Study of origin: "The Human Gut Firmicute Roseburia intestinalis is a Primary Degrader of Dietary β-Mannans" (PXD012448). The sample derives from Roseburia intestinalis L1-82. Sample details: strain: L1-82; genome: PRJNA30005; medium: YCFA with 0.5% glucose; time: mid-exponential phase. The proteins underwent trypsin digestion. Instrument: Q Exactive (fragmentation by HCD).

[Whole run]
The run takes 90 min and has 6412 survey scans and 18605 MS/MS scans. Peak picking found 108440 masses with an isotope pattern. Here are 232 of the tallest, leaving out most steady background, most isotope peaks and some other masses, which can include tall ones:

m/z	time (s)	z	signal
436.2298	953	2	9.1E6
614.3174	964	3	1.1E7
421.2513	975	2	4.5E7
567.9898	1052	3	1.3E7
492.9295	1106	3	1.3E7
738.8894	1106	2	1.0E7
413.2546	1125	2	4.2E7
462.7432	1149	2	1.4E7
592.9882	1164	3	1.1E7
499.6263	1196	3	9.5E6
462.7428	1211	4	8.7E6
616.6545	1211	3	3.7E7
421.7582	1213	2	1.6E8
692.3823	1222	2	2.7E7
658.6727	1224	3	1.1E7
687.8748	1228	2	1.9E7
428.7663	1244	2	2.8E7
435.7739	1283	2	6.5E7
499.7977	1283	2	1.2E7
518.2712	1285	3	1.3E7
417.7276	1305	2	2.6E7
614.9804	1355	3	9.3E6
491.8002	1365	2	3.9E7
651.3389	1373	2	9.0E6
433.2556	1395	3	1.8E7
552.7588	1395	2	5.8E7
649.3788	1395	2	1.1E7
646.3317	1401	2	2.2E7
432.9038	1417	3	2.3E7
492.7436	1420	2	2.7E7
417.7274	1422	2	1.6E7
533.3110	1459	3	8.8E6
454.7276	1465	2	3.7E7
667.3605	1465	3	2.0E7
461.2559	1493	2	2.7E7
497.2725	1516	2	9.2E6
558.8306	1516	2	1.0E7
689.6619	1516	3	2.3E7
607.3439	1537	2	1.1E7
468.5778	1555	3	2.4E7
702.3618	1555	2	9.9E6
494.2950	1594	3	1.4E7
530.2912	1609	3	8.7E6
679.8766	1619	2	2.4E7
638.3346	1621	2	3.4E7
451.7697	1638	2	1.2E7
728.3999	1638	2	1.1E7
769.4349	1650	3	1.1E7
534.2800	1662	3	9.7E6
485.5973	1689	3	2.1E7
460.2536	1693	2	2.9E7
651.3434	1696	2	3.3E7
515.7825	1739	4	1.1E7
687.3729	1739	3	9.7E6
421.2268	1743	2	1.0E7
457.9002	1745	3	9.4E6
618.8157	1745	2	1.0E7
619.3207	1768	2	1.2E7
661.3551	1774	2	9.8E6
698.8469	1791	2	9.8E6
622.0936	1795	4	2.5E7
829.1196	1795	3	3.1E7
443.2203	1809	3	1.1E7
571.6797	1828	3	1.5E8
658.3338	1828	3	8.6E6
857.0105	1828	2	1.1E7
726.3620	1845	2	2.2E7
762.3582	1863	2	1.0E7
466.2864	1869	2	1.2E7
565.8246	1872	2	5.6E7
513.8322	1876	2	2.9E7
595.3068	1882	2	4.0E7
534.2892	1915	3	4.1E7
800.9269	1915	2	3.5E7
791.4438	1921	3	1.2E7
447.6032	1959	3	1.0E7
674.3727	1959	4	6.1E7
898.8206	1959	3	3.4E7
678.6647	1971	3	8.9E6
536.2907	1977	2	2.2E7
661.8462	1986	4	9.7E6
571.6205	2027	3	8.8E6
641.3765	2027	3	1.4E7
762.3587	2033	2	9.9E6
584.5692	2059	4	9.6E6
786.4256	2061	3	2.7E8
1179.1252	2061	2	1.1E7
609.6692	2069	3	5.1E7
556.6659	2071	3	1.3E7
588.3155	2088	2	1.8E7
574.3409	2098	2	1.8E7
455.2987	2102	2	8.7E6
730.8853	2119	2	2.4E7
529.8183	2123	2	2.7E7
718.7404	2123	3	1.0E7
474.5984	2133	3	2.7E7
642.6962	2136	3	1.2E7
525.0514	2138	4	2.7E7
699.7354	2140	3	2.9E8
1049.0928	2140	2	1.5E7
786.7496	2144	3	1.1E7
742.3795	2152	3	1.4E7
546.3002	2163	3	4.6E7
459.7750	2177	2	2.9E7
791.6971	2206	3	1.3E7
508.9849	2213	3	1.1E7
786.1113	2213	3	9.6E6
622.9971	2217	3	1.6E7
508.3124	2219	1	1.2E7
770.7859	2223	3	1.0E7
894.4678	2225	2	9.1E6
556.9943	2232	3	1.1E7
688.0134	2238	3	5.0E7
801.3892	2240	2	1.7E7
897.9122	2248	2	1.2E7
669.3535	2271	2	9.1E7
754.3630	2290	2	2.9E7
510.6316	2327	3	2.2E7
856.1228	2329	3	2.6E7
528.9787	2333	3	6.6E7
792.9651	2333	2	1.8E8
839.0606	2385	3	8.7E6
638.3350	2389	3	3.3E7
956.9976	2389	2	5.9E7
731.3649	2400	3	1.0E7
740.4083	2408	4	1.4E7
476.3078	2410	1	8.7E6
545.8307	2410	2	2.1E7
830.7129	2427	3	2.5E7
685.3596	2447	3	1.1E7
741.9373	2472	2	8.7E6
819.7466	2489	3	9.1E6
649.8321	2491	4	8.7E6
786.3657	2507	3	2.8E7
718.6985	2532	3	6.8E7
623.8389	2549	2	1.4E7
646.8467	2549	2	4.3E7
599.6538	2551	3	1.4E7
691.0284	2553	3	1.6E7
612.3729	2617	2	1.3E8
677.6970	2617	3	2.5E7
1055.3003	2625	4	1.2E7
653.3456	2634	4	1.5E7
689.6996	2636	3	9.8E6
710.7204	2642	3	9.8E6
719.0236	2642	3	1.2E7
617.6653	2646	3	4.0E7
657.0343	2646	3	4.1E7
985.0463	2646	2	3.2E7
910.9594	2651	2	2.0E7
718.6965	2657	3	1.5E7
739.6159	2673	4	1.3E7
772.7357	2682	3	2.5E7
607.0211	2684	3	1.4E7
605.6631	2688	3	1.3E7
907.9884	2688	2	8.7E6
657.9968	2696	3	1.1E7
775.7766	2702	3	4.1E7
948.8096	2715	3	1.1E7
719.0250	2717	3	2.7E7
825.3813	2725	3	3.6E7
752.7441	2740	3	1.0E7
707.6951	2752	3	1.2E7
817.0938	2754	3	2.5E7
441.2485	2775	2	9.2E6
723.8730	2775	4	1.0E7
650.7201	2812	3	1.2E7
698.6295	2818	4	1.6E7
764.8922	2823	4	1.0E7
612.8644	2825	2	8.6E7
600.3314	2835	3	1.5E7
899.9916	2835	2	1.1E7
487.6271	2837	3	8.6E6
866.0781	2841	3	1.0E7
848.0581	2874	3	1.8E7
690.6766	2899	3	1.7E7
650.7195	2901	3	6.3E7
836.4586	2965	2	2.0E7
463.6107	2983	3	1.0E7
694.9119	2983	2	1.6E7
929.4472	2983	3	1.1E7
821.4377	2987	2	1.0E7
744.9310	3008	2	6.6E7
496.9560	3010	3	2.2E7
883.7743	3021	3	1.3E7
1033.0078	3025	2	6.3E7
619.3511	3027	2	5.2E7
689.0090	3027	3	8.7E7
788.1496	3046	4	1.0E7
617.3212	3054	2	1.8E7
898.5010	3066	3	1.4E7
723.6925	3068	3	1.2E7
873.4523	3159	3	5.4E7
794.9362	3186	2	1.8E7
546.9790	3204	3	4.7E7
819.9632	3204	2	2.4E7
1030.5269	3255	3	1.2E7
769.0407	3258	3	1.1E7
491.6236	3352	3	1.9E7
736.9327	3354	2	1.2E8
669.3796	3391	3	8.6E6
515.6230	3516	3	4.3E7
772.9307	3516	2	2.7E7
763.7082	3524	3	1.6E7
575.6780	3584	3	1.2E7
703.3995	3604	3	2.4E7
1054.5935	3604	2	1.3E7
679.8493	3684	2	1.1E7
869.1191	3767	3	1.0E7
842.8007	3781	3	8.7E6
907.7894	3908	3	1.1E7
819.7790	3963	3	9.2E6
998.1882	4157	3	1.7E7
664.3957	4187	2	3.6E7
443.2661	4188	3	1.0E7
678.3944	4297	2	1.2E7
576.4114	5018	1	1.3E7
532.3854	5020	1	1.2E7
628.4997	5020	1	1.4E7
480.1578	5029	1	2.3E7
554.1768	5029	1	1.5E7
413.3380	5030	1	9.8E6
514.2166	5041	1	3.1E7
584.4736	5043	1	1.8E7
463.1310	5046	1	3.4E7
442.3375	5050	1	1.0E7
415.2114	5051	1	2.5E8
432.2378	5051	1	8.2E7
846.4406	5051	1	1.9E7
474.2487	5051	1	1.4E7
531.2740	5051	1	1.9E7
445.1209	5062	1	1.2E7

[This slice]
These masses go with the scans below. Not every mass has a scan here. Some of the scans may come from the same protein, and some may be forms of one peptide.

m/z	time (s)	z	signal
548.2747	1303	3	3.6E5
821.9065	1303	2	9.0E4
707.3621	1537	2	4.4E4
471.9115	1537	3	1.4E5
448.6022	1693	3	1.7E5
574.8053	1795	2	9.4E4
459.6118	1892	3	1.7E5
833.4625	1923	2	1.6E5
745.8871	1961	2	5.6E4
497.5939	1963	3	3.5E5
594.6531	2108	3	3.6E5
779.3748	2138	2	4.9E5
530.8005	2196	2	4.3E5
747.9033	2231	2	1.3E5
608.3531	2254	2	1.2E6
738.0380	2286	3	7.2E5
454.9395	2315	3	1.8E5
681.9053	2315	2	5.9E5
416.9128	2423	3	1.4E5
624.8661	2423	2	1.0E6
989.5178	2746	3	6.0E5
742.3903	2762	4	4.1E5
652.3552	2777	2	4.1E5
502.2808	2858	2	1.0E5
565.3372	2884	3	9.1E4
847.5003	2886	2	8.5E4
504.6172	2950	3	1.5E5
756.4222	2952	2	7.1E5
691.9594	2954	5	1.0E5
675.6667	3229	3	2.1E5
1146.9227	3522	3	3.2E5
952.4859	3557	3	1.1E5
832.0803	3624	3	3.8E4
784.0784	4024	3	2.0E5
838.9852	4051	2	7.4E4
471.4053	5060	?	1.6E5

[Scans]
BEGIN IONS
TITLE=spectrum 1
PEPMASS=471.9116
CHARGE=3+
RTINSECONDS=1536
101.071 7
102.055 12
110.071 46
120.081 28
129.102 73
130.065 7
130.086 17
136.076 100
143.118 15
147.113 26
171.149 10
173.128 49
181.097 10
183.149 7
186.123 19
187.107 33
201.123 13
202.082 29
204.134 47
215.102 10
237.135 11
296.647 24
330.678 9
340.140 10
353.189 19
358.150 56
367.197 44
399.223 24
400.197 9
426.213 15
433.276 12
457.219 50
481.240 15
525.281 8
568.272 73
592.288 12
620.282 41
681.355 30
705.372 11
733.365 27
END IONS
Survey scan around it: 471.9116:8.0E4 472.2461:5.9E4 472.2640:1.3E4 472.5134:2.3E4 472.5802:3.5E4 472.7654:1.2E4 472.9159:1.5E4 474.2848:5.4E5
Potential peptides:
- GYHVYILSNYGK [almost certain]
Fragment assignments:
110.071 → Imm-H
129.102 → y1-H2O
130.086 → y1-NH3
136.076 → Imm-Y
147.113 → y1
173.128 → internal-LS-CO
186.123 → y2-H2O
187.107 → y2-NH3
201.123 → internal-LS
202.082 → internal-SN
204.134 → y2
237.135 → internal-HV
340.140 → b3-H2O
358.150 → b3
367.197 → y3
400.197 → internal-YHV
457.219 → b4
481.240 → y4
568.272 → y5
592.288 → a5
620.282 → b5
681.355 → y6
705.372 → a6
733.365 → b6

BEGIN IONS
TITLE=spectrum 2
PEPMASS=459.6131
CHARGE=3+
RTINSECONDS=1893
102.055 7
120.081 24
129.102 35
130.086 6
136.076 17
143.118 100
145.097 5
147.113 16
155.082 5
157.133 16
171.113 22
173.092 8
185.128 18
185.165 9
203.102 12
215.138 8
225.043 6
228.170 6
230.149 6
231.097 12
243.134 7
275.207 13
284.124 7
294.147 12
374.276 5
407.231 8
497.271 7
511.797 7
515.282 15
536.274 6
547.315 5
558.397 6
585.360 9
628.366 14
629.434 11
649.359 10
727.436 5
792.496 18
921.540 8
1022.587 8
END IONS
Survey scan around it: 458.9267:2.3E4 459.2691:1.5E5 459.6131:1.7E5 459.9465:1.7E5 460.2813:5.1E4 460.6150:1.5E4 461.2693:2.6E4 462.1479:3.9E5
Potential peptides:
- GILATEYAALVKK [almost certain]
Fragment assignments:
102.055 → Imm-E
129.102 → y1-H2O
130.086 → y1-NH3
136.076 → Imm-Y
143.118 → a2
145.097 → internal-AT-CO
147.113 → y1
155.082 → internal-AT-H2O
157.133 → internal-LA-CO
171.113 → b2
173.092 → internal-AT
185.128 → internal-LA
203.102 → internal-TE-CO
228.170 → internal-VK
231.097 → internal-TE
275.207 → y2
374.276 → y3
511.797 → y9 2+
547.315 → y10 2+
558.397 → y5
629.434 → y6
792.496 → y7
921.540 → y8
1022.587 → y9
Probable co-eluting peptide: KGDTILVLEIM[+15.9949]K (3+, m/z 459.27): y2 294.147, y3 407.231, b5 515.282, y4 536.274, b6 628.366, y5 649.359, b7 727.436

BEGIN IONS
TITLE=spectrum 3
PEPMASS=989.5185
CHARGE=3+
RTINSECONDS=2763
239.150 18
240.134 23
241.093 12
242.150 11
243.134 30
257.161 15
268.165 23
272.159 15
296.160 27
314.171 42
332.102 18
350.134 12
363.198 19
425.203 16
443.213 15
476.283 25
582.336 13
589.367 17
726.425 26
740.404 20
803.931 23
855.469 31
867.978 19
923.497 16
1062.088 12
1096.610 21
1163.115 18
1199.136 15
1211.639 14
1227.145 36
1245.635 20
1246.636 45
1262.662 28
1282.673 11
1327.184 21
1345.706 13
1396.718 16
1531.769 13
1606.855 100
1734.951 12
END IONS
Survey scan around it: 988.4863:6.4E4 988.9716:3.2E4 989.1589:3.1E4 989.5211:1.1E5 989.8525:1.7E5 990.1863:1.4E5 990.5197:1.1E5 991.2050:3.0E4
Potential peptides:
- EAIEAGASDFIQKPINADQIEHIITSR [almost certain]
Fragment assignments:
242.150 → internal-IQ
243.134 → internal-IE
257.161 → internal-QK
296.160 → b3-H2O
314.171 → b3
350.134 → internal-SDF
363.198 → y3
425.203 → b4-H2O
443.213 → b4
476.283 → y4
589.367 → y5
726.425 → y6
803.931 → y14 2+
855.469 → y7
867.978 → y15 2+
923.497 → y16-NH3 2+
1062.088 → y18 2+
1096.610 → y9
1163.115 → y20 2+
1211.639 → y10
1227.145 → y22 2+
1262.662 → y23 2+
1282.673 → y11
1327.184 → y24 2+
1396.718 → y12
1606.855 → y14
1734.951 → y15

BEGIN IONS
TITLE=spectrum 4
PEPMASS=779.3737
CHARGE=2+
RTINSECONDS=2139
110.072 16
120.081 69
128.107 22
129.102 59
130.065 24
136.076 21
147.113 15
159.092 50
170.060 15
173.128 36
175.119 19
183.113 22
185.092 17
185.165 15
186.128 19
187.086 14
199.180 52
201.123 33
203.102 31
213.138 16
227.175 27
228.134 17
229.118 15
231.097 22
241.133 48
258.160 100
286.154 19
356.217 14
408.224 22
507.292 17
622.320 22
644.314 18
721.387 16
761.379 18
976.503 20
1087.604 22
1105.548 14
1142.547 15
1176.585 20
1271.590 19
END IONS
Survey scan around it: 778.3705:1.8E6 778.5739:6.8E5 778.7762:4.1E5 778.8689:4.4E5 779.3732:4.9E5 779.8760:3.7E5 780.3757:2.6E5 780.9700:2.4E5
Potential peptides:
- WVEGSNYVDVNFK at M+1 [almost certain]
Fragment assignments:
120.081 → Imm-F
129.102 → y1-H2O
136.076 → Imm-Y
147.113 → y1
159.092 → Imm-W
258.160 → a2
286.154 → b2
408.224 → y3
507.292 → y4
622.320 → y5
721.387 → y6
1142.547 → y10
1271.590 → y11

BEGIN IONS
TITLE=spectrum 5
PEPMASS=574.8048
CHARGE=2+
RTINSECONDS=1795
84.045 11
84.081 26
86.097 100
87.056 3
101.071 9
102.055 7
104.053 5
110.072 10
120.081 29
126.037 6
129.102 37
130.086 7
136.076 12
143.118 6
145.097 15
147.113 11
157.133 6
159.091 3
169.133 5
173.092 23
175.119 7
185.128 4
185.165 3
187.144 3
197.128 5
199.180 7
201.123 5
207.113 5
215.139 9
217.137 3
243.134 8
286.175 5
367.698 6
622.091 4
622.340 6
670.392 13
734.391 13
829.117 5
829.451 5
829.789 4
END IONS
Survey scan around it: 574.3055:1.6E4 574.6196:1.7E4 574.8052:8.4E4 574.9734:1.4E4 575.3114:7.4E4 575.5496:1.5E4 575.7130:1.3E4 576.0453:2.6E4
Potential peptides:
- TALEPPM[+15.9949]FVK [highly likely]
Fragment assignments:
84.045 → Imm-E-H2O
84.081 → Imm-K-NH3
86.097 → Imm-L/I
102.055 → Imm-E
104.053 → Imm-M
120.081 → Imm-F
129.102 → y1-H2O
130.086 → y1-NH3
145.097 → a2
147.113 → y1
157.133 → internal-AL-CO
173.092 → b2
185.128 → internal-AL
215.139 → internal-LE-CO
243.134 → internal-LE
286.175 → b3
367.698 → y6 2+
670.392 → y6-CH4SO
734.391 → y6

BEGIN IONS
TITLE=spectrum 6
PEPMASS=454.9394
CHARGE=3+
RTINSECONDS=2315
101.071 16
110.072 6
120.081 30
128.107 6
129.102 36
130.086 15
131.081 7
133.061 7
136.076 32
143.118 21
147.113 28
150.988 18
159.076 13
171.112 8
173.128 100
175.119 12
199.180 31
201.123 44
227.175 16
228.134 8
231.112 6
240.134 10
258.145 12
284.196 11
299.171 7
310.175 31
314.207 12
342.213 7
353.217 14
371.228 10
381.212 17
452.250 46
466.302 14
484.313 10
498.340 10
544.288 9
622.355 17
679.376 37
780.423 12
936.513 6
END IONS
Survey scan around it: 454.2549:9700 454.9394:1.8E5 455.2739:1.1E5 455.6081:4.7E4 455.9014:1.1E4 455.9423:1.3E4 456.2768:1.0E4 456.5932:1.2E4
Potential peptides:
- TVLLGVTGGIAAYK [almost certain]
Fragment assignments:
129.102 → y1-H2O
130.086 → y1-NH3
131.081 → internal-TG-CO
136.076 → Imm-Y
143.118 → internal-LG-CO
147.113 → y1
159.076 → internal-TG
171.112 → internal-LG
173.128 → a2
199.180 → internal-LL-CO
201.123 → b2
227.175 → internal-LL
228.134 → internal-GGI
240.134 → internal-GVT-H2O
258.145 → internal-GVT
284.196 → internal-LLG
299.171 → internal-GGIA
310.175 → y2
314.207 → b3
371.228 → internal-LGVT
381.212 → y3
452.250 → y4
466.302 → b5-H2O
484.313 → b5
622.355 → y6
679.376 → y7
780.423 → y8
936.513 → y10

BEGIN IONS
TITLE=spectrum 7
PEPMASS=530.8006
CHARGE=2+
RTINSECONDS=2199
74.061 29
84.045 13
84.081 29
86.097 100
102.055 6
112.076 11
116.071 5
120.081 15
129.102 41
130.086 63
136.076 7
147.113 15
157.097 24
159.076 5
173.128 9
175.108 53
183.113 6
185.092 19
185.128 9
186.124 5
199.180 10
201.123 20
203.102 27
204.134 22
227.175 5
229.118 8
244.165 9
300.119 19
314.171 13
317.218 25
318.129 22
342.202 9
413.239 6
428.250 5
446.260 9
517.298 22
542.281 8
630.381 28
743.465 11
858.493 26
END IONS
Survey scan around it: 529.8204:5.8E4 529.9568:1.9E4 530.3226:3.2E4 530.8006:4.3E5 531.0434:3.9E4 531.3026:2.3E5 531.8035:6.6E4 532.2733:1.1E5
Potential peptides:
- TTDILAELGK [almost certain]
Fragment assignments:
74.061 → a1
84.045 → Imm-E-H2O
84.081 → Imm-K-NH3
86.097 → Imm-L/I
102.055 → Imm-E
129.102 → y1-H2O
130.086 → y1-NH3
147.113 → y1
175.108 → a2
185.092 → b2-H2O
185.128 → internal-LA
186.124 → y2-H2O
199.180 → internal-IL-CO
201.123 → internal-DI-CO
203.102 → b2
204.134 → y2
227.175 → internal-IL
229.118 → internal-DI
300.119 → b3-H2O
314.171 → internal-LAE
317.218 → y3
318.129 → b3
342.202 → internal-DIL
413.239 → internal-DILA
428.250 → y4-H2O
446.260 → y4
517.298 → y5
630.381 → y6
743.465 → y7
858.493 → y8

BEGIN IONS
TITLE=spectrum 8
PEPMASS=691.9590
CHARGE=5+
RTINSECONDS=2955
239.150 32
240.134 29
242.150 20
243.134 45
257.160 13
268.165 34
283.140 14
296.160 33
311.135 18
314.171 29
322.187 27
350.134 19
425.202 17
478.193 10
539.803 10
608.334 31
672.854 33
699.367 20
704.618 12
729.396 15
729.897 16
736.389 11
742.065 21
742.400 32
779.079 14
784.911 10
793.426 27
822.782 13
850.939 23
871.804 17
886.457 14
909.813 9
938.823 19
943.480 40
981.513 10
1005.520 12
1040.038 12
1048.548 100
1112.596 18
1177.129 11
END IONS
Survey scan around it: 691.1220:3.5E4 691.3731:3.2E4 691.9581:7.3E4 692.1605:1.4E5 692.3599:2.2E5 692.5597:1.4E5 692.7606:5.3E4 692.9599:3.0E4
Against scan 3, this peptide measures about 489.22 Da heavier. Recurring here: scan 3's b3. Moved by the same mass, divided by the ion's charge: scan 3's y14 2+ to 1048.548 (y18 2+ here), y15 2+ to 1112.596 (y19 2+ here).
Potential peptides:
- EAIEAGASDFIQKPINADQIEHIITSRFEGR [highly likely]
Fragment assignments:
242.150 → internal-IQ
243.134 → internal-IE
257.160 → internal-QK
296.160 → b3-H2O
314.171 → b3
350.134 → internal-SDF
425.202 → b4-H2O
539.803 → y9 2+
608.334 → y10 2+
672.854 → y11 2+
699.367 → y18 3+
729.396 → y12 2+
729.897 → y12 2+ iso1
742.065 → y19 3+
742.400 → y19 3+ iso1
784.911 → y13-NH3 2+
793.426 → y13 2+
850.939 → y14 2+
886.457 → y15 2+
909.813 → y23 3+
938.823 → y24 3+
943.480 → y16 2+
981.513 → y26 3+
1040.038 → y18-NH3 2+
1048.548 → y18 2+
1112.596 → y19 2+

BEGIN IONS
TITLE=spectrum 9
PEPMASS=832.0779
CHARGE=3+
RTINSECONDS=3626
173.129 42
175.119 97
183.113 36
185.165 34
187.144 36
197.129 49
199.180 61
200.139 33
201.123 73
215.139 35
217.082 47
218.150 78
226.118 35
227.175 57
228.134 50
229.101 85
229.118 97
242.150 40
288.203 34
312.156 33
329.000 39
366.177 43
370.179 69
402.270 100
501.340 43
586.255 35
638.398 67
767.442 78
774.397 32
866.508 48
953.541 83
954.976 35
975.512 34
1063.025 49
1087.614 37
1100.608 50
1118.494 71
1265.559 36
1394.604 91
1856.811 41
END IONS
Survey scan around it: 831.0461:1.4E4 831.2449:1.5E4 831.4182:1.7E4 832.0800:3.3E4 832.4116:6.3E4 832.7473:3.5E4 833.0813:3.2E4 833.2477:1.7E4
Potential peptides:
- C[+39.9949]LIDTFDRNFEFSVEHVALAK [more likely than not]
Fragment assignments:
199.180 → internal-LI-CO
200.139 → y2-H2O
201.123 → y2-NH3
217.082 → internal-DT
218.150 → y2
227.175 → internal-LI
229.101 → a2
229.118 → internal-ID
366.177 → internal-VEH
370.179 → b3
402.270 → y4
501.340 → y5
586.255 → b5
638.398 → y6
767.442 → y7
866.508 → y8
953.541 → y9
954.976 → y16 2+
1063.025 → y18 2+
1100.608 → y10
1118.494 → b9
1265.559 → b10
1394.604 → b11
1856.811 → b15

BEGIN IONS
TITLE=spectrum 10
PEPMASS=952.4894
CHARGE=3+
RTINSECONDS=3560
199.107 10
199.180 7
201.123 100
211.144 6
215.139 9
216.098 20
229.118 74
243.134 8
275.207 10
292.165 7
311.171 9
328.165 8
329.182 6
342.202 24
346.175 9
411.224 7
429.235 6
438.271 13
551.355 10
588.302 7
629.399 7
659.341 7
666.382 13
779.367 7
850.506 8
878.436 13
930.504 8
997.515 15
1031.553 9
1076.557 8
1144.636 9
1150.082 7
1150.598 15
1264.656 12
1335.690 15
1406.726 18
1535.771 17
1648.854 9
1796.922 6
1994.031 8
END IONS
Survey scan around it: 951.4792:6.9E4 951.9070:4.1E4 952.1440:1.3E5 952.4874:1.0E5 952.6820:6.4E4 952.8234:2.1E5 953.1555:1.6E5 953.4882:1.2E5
Potential peptides:
- DILSQFGTPTFLEAANGQDAIDIYKK [almost certain]
Fragment assignments:
199.107 → internal-TP
201.123 → a2
215.139 → internal-LE-CO
216.098 → internal-SQ
229.118 → b2
243.134 → internal-LE
275.207 → y2
292.165 → internal-YK
311.171 → internal-LSQ-H2O
328.165 → internal-PTF-H2O
329.182 → internal-LSQ
342.202 → b3
346.175 → internal-PTF
411.224 → b4-H2O
429.235 → b4
438.271 → y3
551.355 → y4
588.302 → internal-PTFLE
659.341 → y12-H2O 2+
666.382 → y5
850.506 → y7
997.515 → y18 2+
1076.557 → y20 2+
1150.082 → y21 2+
1264.656 → y11
1335.690 → y12
1406.726 → y13
1535.771 → y14
1648.854 → y15
1994.031 → y18

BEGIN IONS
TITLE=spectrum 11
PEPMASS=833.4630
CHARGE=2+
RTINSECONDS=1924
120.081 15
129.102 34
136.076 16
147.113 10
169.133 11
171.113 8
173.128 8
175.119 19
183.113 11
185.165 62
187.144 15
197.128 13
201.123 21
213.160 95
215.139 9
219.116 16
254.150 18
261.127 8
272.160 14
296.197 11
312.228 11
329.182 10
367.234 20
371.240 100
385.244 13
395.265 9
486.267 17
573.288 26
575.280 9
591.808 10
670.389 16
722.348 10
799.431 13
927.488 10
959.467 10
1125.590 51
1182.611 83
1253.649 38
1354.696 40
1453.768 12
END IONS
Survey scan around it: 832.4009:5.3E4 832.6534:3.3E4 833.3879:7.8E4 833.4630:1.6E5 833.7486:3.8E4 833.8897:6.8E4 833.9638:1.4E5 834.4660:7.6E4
Potential peptides:
- VLVTAGPTQEAIDPVR [almost certain]
Fragment assignments:
169.133 → internal-PV-CO
173.128 → internal-VT-CO
175.119 → y1
183.113 → internal-VT-H2O
185.165 → a2
197.128 → internal-PV
201.123 → internal-VT
213.160 → b2
254.150 → internal-VTA-H2O
272.160 → internal-VTA
312.228 → b3
329.182 → internal-VTAG
371.240 → y3
385.244 → internal-LVTA
395.265 → b4-H2O
486.267 → y4
591.808 → y11 2+
670.389 → y6
799.431 → y7
927.488 → y8
1125.590 → y10
1182.611 → y11
1253.649 → y12
1354.696 → y13
1453.768 → y14

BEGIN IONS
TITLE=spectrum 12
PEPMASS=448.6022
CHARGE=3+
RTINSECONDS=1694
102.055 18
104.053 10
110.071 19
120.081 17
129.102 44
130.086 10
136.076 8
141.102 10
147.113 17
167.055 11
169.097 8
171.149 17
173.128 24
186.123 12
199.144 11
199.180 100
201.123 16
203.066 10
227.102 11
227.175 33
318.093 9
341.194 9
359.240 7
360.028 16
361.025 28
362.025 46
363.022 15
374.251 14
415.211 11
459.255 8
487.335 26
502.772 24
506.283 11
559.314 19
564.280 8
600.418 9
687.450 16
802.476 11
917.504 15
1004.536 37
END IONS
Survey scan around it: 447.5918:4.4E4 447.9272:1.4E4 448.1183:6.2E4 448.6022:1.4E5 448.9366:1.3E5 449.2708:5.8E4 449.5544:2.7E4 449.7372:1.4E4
Potential peptides:
- ILISDDSILARK [almost certain]
Fragment assignments:
129.102 → y1-H2O
130.086 → y1-NH3
147.113 → y1
173.128 → internal-IS-CO
199.180 → a2
201.123 → internal-IS
203.066 → internal-SD
227.175 → b2
318.093 → internal-SDD
374.251 → y3
459.255 → y8 2+
487.335 → y4
502.772 → y9 2+
559.314 → y10 2+
600.418 → y5
687.450 → y6
802.476 → y7
917.504 → y8
1004.536 → y9

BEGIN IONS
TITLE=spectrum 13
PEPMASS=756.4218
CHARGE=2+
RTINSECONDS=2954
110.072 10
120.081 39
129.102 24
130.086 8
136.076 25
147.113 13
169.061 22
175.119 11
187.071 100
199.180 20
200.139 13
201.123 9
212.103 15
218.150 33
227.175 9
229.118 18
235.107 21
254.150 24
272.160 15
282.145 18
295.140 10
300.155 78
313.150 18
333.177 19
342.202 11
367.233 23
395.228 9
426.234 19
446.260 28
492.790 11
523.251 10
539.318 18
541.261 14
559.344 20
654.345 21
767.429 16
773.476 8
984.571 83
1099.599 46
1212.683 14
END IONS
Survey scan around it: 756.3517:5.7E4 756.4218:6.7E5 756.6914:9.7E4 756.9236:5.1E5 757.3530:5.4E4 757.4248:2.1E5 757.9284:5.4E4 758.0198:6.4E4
Potential peptides:
- EGLIDPNTLIIDAK [almost certain]
Fragment assignments:
129.102 → y1-H2O
130.086 → y1-NH3
147.113 → y1
169.061 → b2-H2O
187.071 → b2
199.180 → internal-LI-CO
200.139 → y2-H2O
201.123 → y2-NH3
212.103 → internal-PN
218.150 → y2
227.175 → internal-LI
229.118 → internal-ID
272.160 → a3
282.145 → b3-H2O
295.140 → internal-PNT-H2O
300.155 → b3
313.150 → internal-PNT
333.177 → y3
342.202 → internal-LID
395.228 → b4-H2O
426.234 → internal-PNTL
446.260 → y4
492.790 → y9 2+
539.318 → internal-PNTLI
559.344 → y5
773.476 → y7
984.571 → y9
1099.599 → y10
1212.683 → y11

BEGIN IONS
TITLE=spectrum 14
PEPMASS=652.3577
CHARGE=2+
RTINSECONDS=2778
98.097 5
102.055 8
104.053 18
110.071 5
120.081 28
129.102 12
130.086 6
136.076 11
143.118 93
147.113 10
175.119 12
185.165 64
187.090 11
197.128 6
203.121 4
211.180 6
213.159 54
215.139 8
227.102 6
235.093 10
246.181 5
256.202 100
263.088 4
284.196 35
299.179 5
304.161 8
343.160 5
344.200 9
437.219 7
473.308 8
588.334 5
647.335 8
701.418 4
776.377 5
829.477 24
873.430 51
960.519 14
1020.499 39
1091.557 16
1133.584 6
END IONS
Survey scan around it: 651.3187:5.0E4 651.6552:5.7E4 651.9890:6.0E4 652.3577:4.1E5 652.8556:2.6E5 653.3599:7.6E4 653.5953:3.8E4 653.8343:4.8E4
Potential peptides:
- IVMMGALDNLVK [almost certain]
Fragment assignments:
104.053 → Imm-M
129.102 → y1-H2O
130.086 → y1-NH3
147.113 → y1
185.165 → a2
213.159 → b2
246.181 → y2
343.160 → internal-LDN
344.200 → b3
473.308 → y4
588.334 → y5
701.418 → y6
829.477 → y8
960.519 → y9
1091.557 → y10

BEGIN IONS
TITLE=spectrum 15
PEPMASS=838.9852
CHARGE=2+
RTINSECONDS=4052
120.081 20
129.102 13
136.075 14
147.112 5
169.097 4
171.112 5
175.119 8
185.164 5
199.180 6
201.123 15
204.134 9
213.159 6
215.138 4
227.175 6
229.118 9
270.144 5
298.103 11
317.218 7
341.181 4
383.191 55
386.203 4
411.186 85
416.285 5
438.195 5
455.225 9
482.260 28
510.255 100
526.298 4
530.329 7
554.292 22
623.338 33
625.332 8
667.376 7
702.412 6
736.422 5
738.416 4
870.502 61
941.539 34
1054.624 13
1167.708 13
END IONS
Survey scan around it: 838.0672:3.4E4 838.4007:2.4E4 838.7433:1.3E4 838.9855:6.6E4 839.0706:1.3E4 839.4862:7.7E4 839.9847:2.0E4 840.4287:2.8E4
Potential peptides:
- [-17.0265]-QADLVLLAPATANVIGK [almost certain]
Fragment assignments:
129.102 → y1-H2O
147.112 → y1
169.097 → internal-AP
171.112 → internal-IG
185.164 → internal-LV-CO
199.180 → internal-LL-CO
201.123 → internal-DL-CO
204.134 → y2
213.159 → internal-LV
227.175 → internal-LL
229.118 → internal-DL
270.144 → internal-PAT
298.103 → b3
317.218 → y3
341.181 → internal-APAT
383.191 → a4
386.203 → internal-TANV
411.186 → b4
416.285 → y4
455.225 → internal-PATAN
482.260 → a5
510.255 → b5
530.329 → y5
554.292 → internal-PATANV
623.338 → b6
702.412 → y7
736.422 → b7
870.502 → y9
941.539 → y10
1054.624 → y11
1167.708 → y12

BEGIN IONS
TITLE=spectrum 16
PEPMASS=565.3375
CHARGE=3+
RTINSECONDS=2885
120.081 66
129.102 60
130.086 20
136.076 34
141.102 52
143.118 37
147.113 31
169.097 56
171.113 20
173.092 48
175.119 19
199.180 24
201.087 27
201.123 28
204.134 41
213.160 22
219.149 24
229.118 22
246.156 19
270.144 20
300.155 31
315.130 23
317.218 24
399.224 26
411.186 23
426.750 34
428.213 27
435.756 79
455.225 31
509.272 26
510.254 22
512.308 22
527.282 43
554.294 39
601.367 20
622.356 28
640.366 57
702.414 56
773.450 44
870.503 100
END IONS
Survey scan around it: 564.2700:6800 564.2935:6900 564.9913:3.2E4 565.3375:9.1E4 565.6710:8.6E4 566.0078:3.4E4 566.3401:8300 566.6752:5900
Relative to scan 15, the neutral mass is about 17.03 Da heavier. Shared peaks include that scan's y1, y2, y3, y7 and y9. Shifted by that mass: scan 15's b3 to 315.130, b4 to 428.213, b5 to 527.282, b6 to 640.366.
Potential peptides:
- QADLVLLAPATANVIGK [almost certain]
Fragment assignments:
129.102 → y1-H2O
130.086 → y1-NH3
141.102 → internal-AP-CO
143.118 → internal-IG-CO
147.113 → y1
169.097 → internal-AP
171.113 → internal-IG
173.092 → internal-AT
201.123 → internal-DL-CO
204.134 → y2
213.160 → internal-LV
229.118 → internal-DL
270.144 → internal-PAT
300.155 → internal-ADL
315.130 → b3
317.218 → y3
399.224 → internal-ADLV
411.186 → b4-NH3
426.750 → y9-H2O 2+
428.213 → b4
435.756 → y9 2+
455.225 → internal-PATAN
509.272 → b5-H2O
510.254 → b5-NH3
527.282 → b5
554.294 → internal-PATANV
601.367 → y6
622.356 → b6-H2O
640.366 → b6
702.414 → y7
773.450 → y8
870.503 → y9

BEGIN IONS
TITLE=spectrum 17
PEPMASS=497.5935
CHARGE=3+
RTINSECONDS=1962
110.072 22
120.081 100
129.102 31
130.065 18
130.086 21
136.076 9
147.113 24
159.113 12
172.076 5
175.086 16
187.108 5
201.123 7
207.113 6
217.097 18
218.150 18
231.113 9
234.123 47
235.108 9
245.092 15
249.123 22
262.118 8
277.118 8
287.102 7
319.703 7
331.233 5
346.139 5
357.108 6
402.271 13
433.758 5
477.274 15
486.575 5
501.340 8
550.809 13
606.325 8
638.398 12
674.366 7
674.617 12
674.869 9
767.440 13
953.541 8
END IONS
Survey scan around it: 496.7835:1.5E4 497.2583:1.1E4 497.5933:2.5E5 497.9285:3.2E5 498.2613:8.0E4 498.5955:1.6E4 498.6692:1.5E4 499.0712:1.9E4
Potential peptides:
- NFEFSVEHVALAK [almost certain]
Fragment assignments:
110.072 → Imm-H
120.081 → Imm-F
129.102 → y1-H2O
130.086 → y1-NH3
147.113 → y1
159.113 → internal-SV-CO
187.108 → internal-SV
201.123 → y2-NH3
207.113 → internal-FS-CO
217.097 → internal-FS-H2O
218.150 → y2
234.123 → a2
235.108 → internal-FS
245.092 → b2-NH3
249.123 → internal-FE-CO
262.118 → b2
277.118 → internal-FE
319.703 → y6 2+
331.233 → y3
402.271 → y4
433.758 → y8 2+
477.274 → y9 2+
501.340 → y5
550.809 → y10 2+
606.325 → y11-H2O 2+
638.398 → y6
767.440 → y7
953.541 → y9

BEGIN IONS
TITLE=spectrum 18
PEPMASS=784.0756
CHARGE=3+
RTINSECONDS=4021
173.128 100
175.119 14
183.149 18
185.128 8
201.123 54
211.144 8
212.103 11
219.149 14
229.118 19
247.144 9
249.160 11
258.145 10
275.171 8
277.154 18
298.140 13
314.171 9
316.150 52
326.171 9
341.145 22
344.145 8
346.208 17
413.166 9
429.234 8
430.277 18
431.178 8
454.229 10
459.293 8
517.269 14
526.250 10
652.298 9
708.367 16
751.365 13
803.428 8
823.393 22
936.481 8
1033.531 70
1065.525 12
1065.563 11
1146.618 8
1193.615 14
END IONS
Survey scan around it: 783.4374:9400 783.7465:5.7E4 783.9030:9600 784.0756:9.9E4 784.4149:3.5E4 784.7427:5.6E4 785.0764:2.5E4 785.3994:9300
Potential peptides:
- FVFEEVPNELLPLDYDALAR [about even]
- FVFEEVPNEILPLDYDALAR [about even]
The I/L forms fit the peaks equally well.
Fragment assignments (top candidate):
175.119 → y1
219.149 → a2
247.144 → b2
326.171 → internal-EVP
341.145 → internal-PNE
430.277 → y4
454.229 → internal-PNEL
517.269 → y9 2+
652.298 → b5
708.367 → y6
751.365 → b6
823.393 → y7
936.481 → y8
1033.531 → y9
1146.618 → y10

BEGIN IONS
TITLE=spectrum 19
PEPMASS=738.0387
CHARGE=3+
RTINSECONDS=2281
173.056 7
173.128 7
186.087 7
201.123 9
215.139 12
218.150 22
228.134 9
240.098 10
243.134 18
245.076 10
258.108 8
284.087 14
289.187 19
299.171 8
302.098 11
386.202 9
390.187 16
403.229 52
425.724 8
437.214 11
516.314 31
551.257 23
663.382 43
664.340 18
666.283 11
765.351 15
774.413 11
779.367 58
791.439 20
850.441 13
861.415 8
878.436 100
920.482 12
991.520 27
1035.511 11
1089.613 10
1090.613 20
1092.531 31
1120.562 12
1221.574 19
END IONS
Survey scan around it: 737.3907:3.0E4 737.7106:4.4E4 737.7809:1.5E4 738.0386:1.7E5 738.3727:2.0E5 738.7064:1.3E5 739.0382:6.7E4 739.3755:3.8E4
Potential peptides: no peptide assigned

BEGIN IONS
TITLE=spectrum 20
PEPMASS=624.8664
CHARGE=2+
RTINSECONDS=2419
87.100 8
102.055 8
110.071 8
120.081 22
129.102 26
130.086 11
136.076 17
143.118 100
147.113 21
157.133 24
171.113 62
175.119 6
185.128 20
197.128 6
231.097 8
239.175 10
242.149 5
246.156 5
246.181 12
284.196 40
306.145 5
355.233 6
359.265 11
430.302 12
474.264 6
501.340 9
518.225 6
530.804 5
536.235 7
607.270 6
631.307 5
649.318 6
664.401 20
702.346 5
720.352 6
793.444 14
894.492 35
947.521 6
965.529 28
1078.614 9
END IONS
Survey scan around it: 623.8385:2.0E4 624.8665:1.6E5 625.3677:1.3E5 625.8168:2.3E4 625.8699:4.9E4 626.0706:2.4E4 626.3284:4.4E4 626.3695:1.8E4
Against scan 2, this peptide measures about 128.10 Da lighter. The peaks in common include that scan's b2 and y1. Moved by the same mass: that scan's y3 to 246.181 (y2 here), y5 to 430.302 (y4 here), y6 to 501.340 (y5 here), y7 to 664.401 (y6 here), y8 to 793.444 (y7 here).
Potential peptides:
- GILATEYAALVK [almost certain]
Fragment assignments:
102.055 → Imm-E
129.102 → y1-H2O
130.086 → y1-NH3
136.076 → Imm-Y
143.118 → a2
147.113 → y1
157.133 → internal-LA-CO
171.113 → b2
185.128 → internal-LA
231.097 → internal-TE
246.181 → y2
284.196 → b3
306.145 → internal-YAA
355.233 → b4
359.265 → y3
430.302 → y4
474.264 → y9-H2O 2+
501.340 → y5
530.804 → y10-H2O 2+
664.401 → y6
793.444 → y7
894.492 → y8
947.521 → y9-H2O
965.529 → y9
1078.614 → y10

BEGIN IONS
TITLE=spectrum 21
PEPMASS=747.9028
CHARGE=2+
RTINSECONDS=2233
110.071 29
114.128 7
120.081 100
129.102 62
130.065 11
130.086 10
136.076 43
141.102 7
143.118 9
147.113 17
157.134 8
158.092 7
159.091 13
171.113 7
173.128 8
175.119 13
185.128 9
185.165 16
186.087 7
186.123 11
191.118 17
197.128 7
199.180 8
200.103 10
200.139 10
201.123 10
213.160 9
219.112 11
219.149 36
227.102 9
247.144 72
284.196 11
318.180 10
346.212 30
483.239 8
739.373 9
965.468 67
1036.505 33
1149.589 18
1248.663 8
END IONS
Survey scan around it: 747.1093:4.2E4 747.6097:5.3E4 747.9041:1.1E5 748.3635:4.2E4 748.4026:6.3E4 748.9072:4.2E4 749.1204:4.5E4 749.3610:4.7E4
Potential peptides:
- VFVIAPESTYGVGR [highly likely]
Fragment assignments:
120.081 → Imm-F
136.076 → Imm-Y
157.134 → internal-IA-CO
158.092 → y1-NH3
175.119 → y1
185.128 → internal-IA
185.165 → internal-VI-CO
213.160 → internal-VI
219.149 → a2
227.102 → internal-PE
247.144 → b2
284.196 → internal-VIA
346.212 → b3
483.239 → y9 2+
739.373 → y7
965.468 → y9
1036.505 → y10
1149.589 → y11
1248.663 → y12

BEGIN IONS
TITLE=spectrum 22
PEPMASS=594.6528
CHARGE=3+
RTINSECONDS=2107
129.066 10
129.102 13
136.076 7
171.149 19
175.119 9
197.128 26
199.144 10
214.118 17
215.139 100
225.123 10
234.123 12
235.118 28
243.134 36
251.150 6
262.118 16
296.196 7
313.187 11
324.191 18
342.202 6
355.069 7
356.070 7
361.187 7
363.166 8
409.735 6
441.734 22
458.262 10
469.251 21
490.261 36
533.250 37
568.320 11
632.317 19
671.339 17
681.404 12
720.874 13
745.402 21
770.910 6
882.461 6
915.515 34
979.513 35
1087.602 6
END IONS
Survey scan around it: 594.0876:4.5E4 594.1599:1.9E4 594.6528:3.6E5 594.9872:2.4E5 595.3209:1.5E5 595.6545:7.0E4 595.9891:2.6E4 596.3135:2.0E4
Potential peptides:
- EIVVNFTPHLVPM[+15.9949]NR [almost certain]
Fragment assignments:
171.149 → internal-VV-CO
175.119 → y1
197.128 → internal-VP
199.144 → internal-VV
214.118 → internal-VN
215.139 → a2
225.123 → b2-H2O
234.123 → internal-NF-CO
235.118 → internal-PH
243.134 → b2
251.150 → internal-HL
262.118 → internal-NF
313.187 → internal-VVN
324.191 → b3-H2O
342.202 → b3
361.187 → internal-VNF
363.166 → internal-NFT
409.735 → y7-CH4SO 2+
441.734 → y7 2+
458.262 → y8-CH4SO 2+
469.251 → y4-CH4SO
490.261 → y8 2+
533.250 → y4
568.320 → y5-CH4SO
632.317 → y5
671.339 → y11 2+
681.404 → y6-CH4SO
720.874 → y12 2+
745.402 → y6
882.461 → y7
915.515 → y8-CH4SO
979.513 → y8

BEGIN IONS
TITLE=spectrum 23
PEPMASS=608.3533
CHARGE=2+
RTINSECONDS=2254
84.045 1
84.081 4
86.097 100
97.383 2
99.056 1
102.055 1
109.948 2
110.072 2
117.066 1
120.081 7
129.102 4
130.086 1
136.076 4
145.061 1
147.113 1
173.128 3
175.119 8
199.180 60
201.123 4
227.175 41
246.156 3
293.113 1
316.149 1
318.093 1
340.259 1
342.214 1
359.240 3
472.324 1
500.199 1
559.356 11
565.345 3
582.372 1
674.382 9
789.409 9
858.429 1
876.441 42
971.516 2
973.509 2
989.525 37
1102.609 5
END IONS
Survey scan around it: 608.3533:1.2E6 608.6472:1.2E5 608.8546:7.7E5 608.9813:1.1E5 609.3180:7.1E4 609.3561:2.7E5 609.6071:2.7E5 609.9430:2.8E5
Against scan 12, this peptide measures about 128.09 Da lighter. The peaks in common include that scan's b2. Moved by the same mass: scan 12's y3 to 246.156 (y2 here), y4 to 359.240 (y3 here), y5 to 472.324 (y4 here), y6 to 559.356 (y5 here), y7 to 674.382 (y6 here).
Potential peptides:
- ILISDDSILAR [almost certain]
Fragment assignments:
86.097 → Imm-L/I
173.128 → internal-IS-CO
175.119 → y1
199.180 → a2
201.123 → internal-IS
227.175 → b2
246.156 → y2
316.149 → internal-ISD
318.093 → internal-SDD
340.259 → b3
342.214 → y3-NH3
359.240 → y3
472.324 → y4
559.356 → y5
674.382 → y6
789.409 → y7
858.429 → y8-H2O
876.441 → y8
971.516 → y9-H2O
989.525 → y9
1102.609 → y10

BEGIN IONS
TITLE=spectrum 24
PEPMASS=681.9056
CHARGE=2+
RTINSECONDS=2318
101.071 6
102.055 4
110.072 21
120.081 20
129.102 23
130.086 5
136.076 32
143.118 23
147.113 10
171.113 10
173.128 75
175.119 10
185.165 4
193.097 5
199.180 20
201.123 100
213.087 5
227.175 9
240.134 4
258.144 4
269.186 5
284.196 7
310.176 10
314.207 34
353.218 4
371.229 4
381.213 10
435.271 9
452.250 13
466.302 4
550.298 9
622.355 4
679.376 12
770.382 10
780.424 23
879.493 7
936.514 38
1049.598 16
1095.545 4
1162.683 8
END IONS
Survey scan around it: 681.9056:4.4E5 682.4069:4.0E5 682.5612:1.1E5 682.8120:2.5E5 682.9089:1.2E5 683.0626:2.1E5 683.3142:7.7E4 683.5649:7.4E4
The same neutral mass as scan 6, in a different charge state and at about the same time. Recurring here: scan 6's y1, y2, y3, y4, y6, y7, y8 and y10.
Potential peptides:
- TVLLGVTGGIAAYK [almost certain]
Fragment assignments:
129.102 → y1-H2O
130.086 → y1-NH3
136.076 → Imm-Y
143.118 → internal-LG-CO
147.113 → y1
171.113 → internal-LG
173.128 → a2
199.180 → internal-LL-CO
201.123 → b2
227.175 → internal-LL
240.134 → internal-GVT-H2O
258.144 → internal-GVT
284.196 → internal-LLG
310.176 → y2
314.207 → b3
371.229 → internal-LGVT
381.213 → y3
452.250 → y4
466.302 → b5-H2O
622.355 → y6
679.376 → y7
780.424 → y8
879.493 → y9
936.514 → y10
1049.598 → y11
1162.683 → y12

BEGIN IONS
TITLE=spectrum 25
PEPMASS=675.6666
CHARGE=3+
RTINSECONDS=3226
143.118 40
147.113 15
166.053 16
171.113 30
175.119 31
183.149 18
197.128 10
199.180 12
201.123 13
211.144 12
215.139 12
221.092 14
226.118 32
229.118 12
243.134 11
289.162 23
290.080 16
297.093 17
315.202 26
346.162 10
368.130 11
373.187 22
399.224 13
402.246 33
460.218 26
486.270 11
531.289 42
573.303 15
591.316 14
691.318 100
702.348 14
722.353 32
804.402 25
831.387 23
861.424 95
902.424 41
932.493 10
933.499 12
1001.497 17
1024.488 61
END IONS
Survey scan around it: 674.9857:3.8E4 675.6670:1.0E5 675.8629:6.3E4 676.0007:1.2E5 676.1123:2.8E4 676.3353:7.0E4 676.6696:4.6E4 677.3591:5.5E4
Potential peptides:
- SPQFIEEAVYGLC[+57.0215]EINR [almost certain]
Fragment assignments:
143.118 → internal-AV-CO
171.113 → internal-AV
175.119 → y1
215.139 → internal-IE-CO
221.092 → internal-YG
226.118 → internal-PQ
243.134 → internal-IE
289.162 → y2
290.080 → internal-C[+57.0215]E
346.162 → y5 2+
373.187 → internal-PQF
402.246 → y3
460.218 → b4
486.270 → internal-PQFI
531.289 → y4
573.303 → b5
691.318 → y5
702.348 → b6
804.402 → y6
831.387 → b7
861.424 → y7
902.424 → b8
1001.497 → b9
1024.488 → y8

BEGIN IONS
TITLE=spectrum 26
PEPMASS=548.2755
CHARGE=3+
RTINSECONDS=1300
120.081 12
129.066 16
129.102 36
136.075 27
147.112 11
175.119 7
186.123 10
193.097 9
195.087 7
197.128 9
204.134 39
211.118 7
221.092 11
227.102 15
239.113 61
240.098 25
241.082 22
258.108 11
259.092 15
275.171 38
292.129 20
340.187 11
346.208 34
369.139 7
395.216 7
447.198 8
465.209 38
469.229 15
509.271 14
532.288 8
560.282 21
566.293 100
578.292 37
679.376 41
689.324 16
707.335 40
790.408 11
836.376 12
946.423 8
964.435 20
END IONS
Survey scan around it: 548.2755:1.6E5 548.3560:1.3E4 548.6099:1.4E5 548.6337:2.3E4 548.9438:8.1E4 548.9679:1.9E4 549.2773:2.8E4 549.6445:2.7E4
Potential peptides:
- HTPEIEEQLGYAAGK [almost certain]
Fragment assignments:
129.066 → internal-AG
129.102 → y1-H2O
136.075 → Imm-Y
147.112 → y1
186.123 → y2-H2O
193.097 → internal-GY-CO
204.134 → y2
211.118 → a2
221.092 → internal-GY
227.102 → internal-PE
239.113 → b2
240.098 → internal-EQ-H2O
241.082 → internal-EE-H2O
258.108 → internal-EQ
259.092 → internal-EE
275.171 → y3
292.129 → internal-GYA
340.187 → internal-PEI
346.208 → y4
447.198 → b4-H2O
465.209 → b4
469.229 → internal-PEIE
509.271 → y5
560.282 → b5-H2O
566.293 → y6
578.292 → b5
679.376 → y7
689.324 → b6-H2O
707.335 → b6
790.408 → y8-NH3
836.376 → b7
946.423 → b8-H2O
964.435 → b8

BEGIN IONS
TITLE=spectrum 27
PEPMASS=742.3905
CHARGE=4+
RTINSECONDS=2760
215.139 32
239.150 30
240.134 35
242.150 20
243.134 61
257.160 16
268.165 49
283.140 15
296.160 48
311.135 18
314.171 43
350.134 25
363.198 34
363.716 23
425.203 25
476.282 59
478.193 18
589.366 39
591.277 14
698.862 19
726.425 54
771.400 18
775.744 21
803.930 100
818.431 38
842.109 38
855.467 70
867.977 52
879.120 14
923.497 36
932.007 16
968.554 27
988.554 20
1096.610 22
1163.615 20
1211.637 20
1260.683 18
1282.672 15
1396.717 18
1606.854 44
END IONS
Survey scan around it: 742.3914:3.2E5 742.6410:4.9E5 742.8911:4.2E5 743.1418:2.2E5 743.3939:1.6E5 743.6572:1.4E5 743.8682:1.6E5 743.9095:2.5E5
The same neutral mass as scan 3, at another charge and at about the same time. Recurring here: scan 3's y7, y9, y10, y11, y12, y14, y14 2+ and y15 2+.
Potential peptides:
- EAIEAGASDFIQKPINADQIEHIITSR [almost certain]
Fragment assignments:
215.139 → internal-IT
242.150 → internal-IQ
243.134 → internal-IE
257.160 → internal-QK
296.160 → b3-H2O
314.171 → b3
350.134 → internal-SDF
363.198 → y3
363.716 → y6 2+
425.203 → b4-H2O
476.282 → y4
589.366 → y5
698.862 → y12 2+
726.425 → y6
775.744 → y20 3+
803.930 → y14 2+
818.431 → y22 3+
842.109 → y23 3+
855.467 → y7
867.977 → y15 2+
923.497 → y16-NH3 2+
932.007 → y16 2+
968.554 → y8
988.554 → y17 2+
1096.610 → y9
1211.637 → y10
1282.672 → y11
1396.717 → y12
1606.854 → y14

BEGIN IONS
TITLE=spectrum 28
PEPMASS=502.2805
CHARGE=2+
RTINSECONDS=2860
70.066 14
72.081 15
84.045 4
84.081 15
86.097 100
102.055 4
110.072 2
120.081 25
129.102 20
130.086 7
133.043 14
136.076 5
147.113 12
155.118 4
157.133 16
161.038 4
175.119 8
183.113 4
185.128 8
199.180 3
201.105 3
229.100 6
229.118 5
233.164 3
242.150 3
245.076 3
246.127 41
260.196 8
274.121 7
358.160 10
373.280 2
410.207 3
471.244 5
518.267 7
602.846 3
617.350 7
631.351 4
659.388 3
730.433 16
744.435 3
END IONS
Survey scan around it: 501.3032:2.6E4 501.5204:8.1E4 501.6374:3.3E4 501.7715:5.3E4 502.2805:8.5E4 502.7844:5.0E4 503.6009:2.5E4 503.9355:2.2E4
Potential peptides:
- C[+57.0215]LLDELLK [almost certain]
Fragment assignments:
84.045 → Imm-E-H2O
84.081 → Imm-K-NH3
86.097 → Imm-L/I
102.055 → Imm-E
129.102 → y1-H2O
130.086 → y1-NH3
133.043 → a1
147.113 → y1
229.118 → internal-LD
245.076 → internal-DE
246.127 → a2
260.196 → y2
274.121 → b2
358.160 → internal-LDE
373.280 → y3
471.244 → internal-LLDE
617.350 → y5
730.433 → y6

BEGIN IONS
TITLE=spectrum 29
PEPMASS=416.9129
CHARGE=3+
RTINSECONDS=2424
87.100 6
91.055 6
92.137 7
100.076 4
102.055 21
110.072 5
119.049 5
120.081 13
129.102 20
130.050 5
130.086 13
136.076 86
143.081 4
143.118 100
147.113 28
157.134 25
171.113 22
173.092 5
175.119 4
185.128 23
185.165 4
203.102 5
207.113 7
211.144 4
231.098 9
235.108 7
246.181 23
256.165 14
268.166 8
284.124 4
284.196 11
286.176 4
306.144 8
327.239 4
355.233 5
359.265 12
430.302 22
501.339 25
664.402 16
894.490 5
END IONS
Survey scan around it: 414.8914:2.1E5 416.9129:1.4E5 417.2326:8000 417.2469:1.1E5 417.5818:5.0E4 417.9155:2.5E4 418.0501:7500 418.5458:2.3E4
The same neutral mass as scan 20, at another charge and at about the same time. Shared peaks include scan 20's b4, y1, y2, y3, y4, y5, y6 and y8.
Potential peptides:
- GILATEYAALVK [almost certain]
Fragment assignments:
102.055 → Imm-E
129.102 → y1-H2O
130.086 → y1-NH3
136.076 → Imm-Y
143.081 → internal-AA
143.118 → a2
147.113 → y1
157.134 → internal-LA-CO
171.113 → b2
173.092 → internal-AT
185.128 → internal-LA
203.102 → internal-TE-CO
207.113 → internal-YA-CO
231.098 → internal-TE
235.108 → internal-YA
246.181 → y2
256.165 → internal-AAL
268.166 → internal-LAT-H2O
284.196 → b3
286.176 → internal-LAT
306.144 → internal-YAA
327.239 → a4
355.233 → b4
359.265 → y3
430.302 → y4
501.339 → y5
664.402 → y6
894.490 → y8

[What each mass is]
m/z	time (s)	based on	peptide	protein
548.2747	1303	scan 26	HTPEIEEQLGYAAGK	argC
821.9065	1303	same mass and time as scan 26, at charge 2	HTPEIEEQLGYAAGK	argC
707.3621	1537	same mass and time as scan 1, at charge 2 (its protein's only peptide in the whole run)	GYHVYILSNYGK	D-ribitol-5-phosphate phosphatase (C7G7Z5) (rests on one peptide)
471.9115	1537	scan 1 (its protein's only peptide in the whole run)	GYHVYILSNYGK	D-ribitol-5-phosphate phosphatase (C7G7Z5) (rests on one peptide)
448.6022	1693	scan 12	ILISDDSILARK	Stage 0 sporulation protein A homolog (C7GDG4)
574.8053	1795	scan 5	TALEPPM[+15.9949]FVK	coaBC
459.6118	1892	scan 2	GILATEYAALVKK	argC
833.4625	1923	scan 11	VLVTAGPTQEAIDPVR	coaBC
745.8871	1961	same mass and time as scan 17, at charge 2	NFEFSVEHVALAK	coaBC
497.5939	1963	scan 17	NFEFSVEHVALAK	coaBC
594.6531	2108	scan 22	EIVVNFTPHLVPM[+15.9949]NR	argC
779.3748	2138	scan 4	WVEGSNYVDVNFK at M+1	argC
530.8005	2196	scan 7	TTDILAELGK	coaBC
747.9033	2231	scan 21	VFVIAPESTYGVGR	Phospholipase, patatin family (C7G5Q7)
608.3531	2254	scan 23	ILISDDSILAR	Stage 0 sporulation protein A homolog (C7GDG4)
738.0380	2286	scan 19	unknown	-
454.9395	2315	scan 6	TVLLGVTGGIAAYK	coaBC
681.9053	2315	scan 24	TVLLGVTGGIAAYK	coaBC
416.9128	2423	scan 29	GILATEYAALVK	argC
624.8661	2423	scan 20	GILATEYAALVK	argC
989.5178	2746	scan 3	EAIEAGASDFIQKPINADQIEHIITSR	Stage 0 sporulation protein A homolog (C7GDG4)
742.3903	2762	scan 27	EAIEAGASDFIQKPINADQIEHIITSR	Stage 0 sporulation protein A homolog (C7GDG4)
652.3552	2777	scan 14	IVMMGALDNLVK	argC
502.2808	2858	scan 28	C[+57.0215]LLDELLK	coaBC
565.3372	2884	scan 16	QADLVLLAPATANVIGK	coaBC
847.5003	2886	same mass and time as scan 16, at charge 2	QADLVLLAPATANVIGK	coaBC
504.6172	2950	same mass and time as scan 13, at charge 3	EGLIDPNTLIIDAK	argC
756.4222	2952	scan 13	EGLIDPNTLIIDAK	argC
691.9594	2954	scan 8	EAIEAGASDFIQKPINADQIEHIITSRFEGR	Stage 0 sporulation protein A homolog (C7GDG4)
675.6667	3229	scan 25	SPQFIEEAVYGLC[+57.0215]EINR	argC
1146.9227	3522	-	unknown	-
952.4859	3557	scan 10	DILSQFGTPTFLEAANGQDAIDIYKK	Stage 0 sporulation protein A homolog (C7GDG4)
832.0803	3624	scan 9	C[+39.9949]LIDTFDRNFEFSVEHVALAK (uncertain)	coaBC, if the peptide is right
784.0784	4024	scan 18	FVFEEVPNELLPLDYDALAR (I or L uncertain)	Phospholipase, patatin family (C7G5Q7)
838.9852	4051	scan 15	[-17.0265]-QADLVLLAPATANVIGK	coaBC
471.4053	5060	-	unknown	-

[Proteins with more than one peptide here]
- Scans 2, 4, 13, 14, 20, 22, 25, 26 and 29: 8 peptides of N-acetyl-gamma-glutamyl-phosphate reductase (argC, C7GEI3). These scans cover residues 123-139, 168-181, 214-256, 294-306 and 314-325 of its 354 residues.
- Scans 3, 8, 10, 12, 23 and 27: 5 peptides of Stage 0 sporulation protein A homolog (cheY_1, C7GDG4). These scans cover residues 8-19, 23-48 and 95-125 of its 125 residues.
- Scans 5, 6, 7, 11, 15, 16, 17, 24 and 28: 7 peptides of Coenzyme A biosynthesis bifunctional protein CoaBC (coaBC, C7G6R9). These scans cover residues 33-46, 94-123, 217-232, 264-273, 330-339 and 413-420 of its 426 residues. Scan 9 may belong here too.
- Scans 18 and 21: 2 peptides of Phospholipase, patatin family (RIL182_03864, C7G5Q7). These scans cover residues 87-106 and 238-251 of its 283 residues.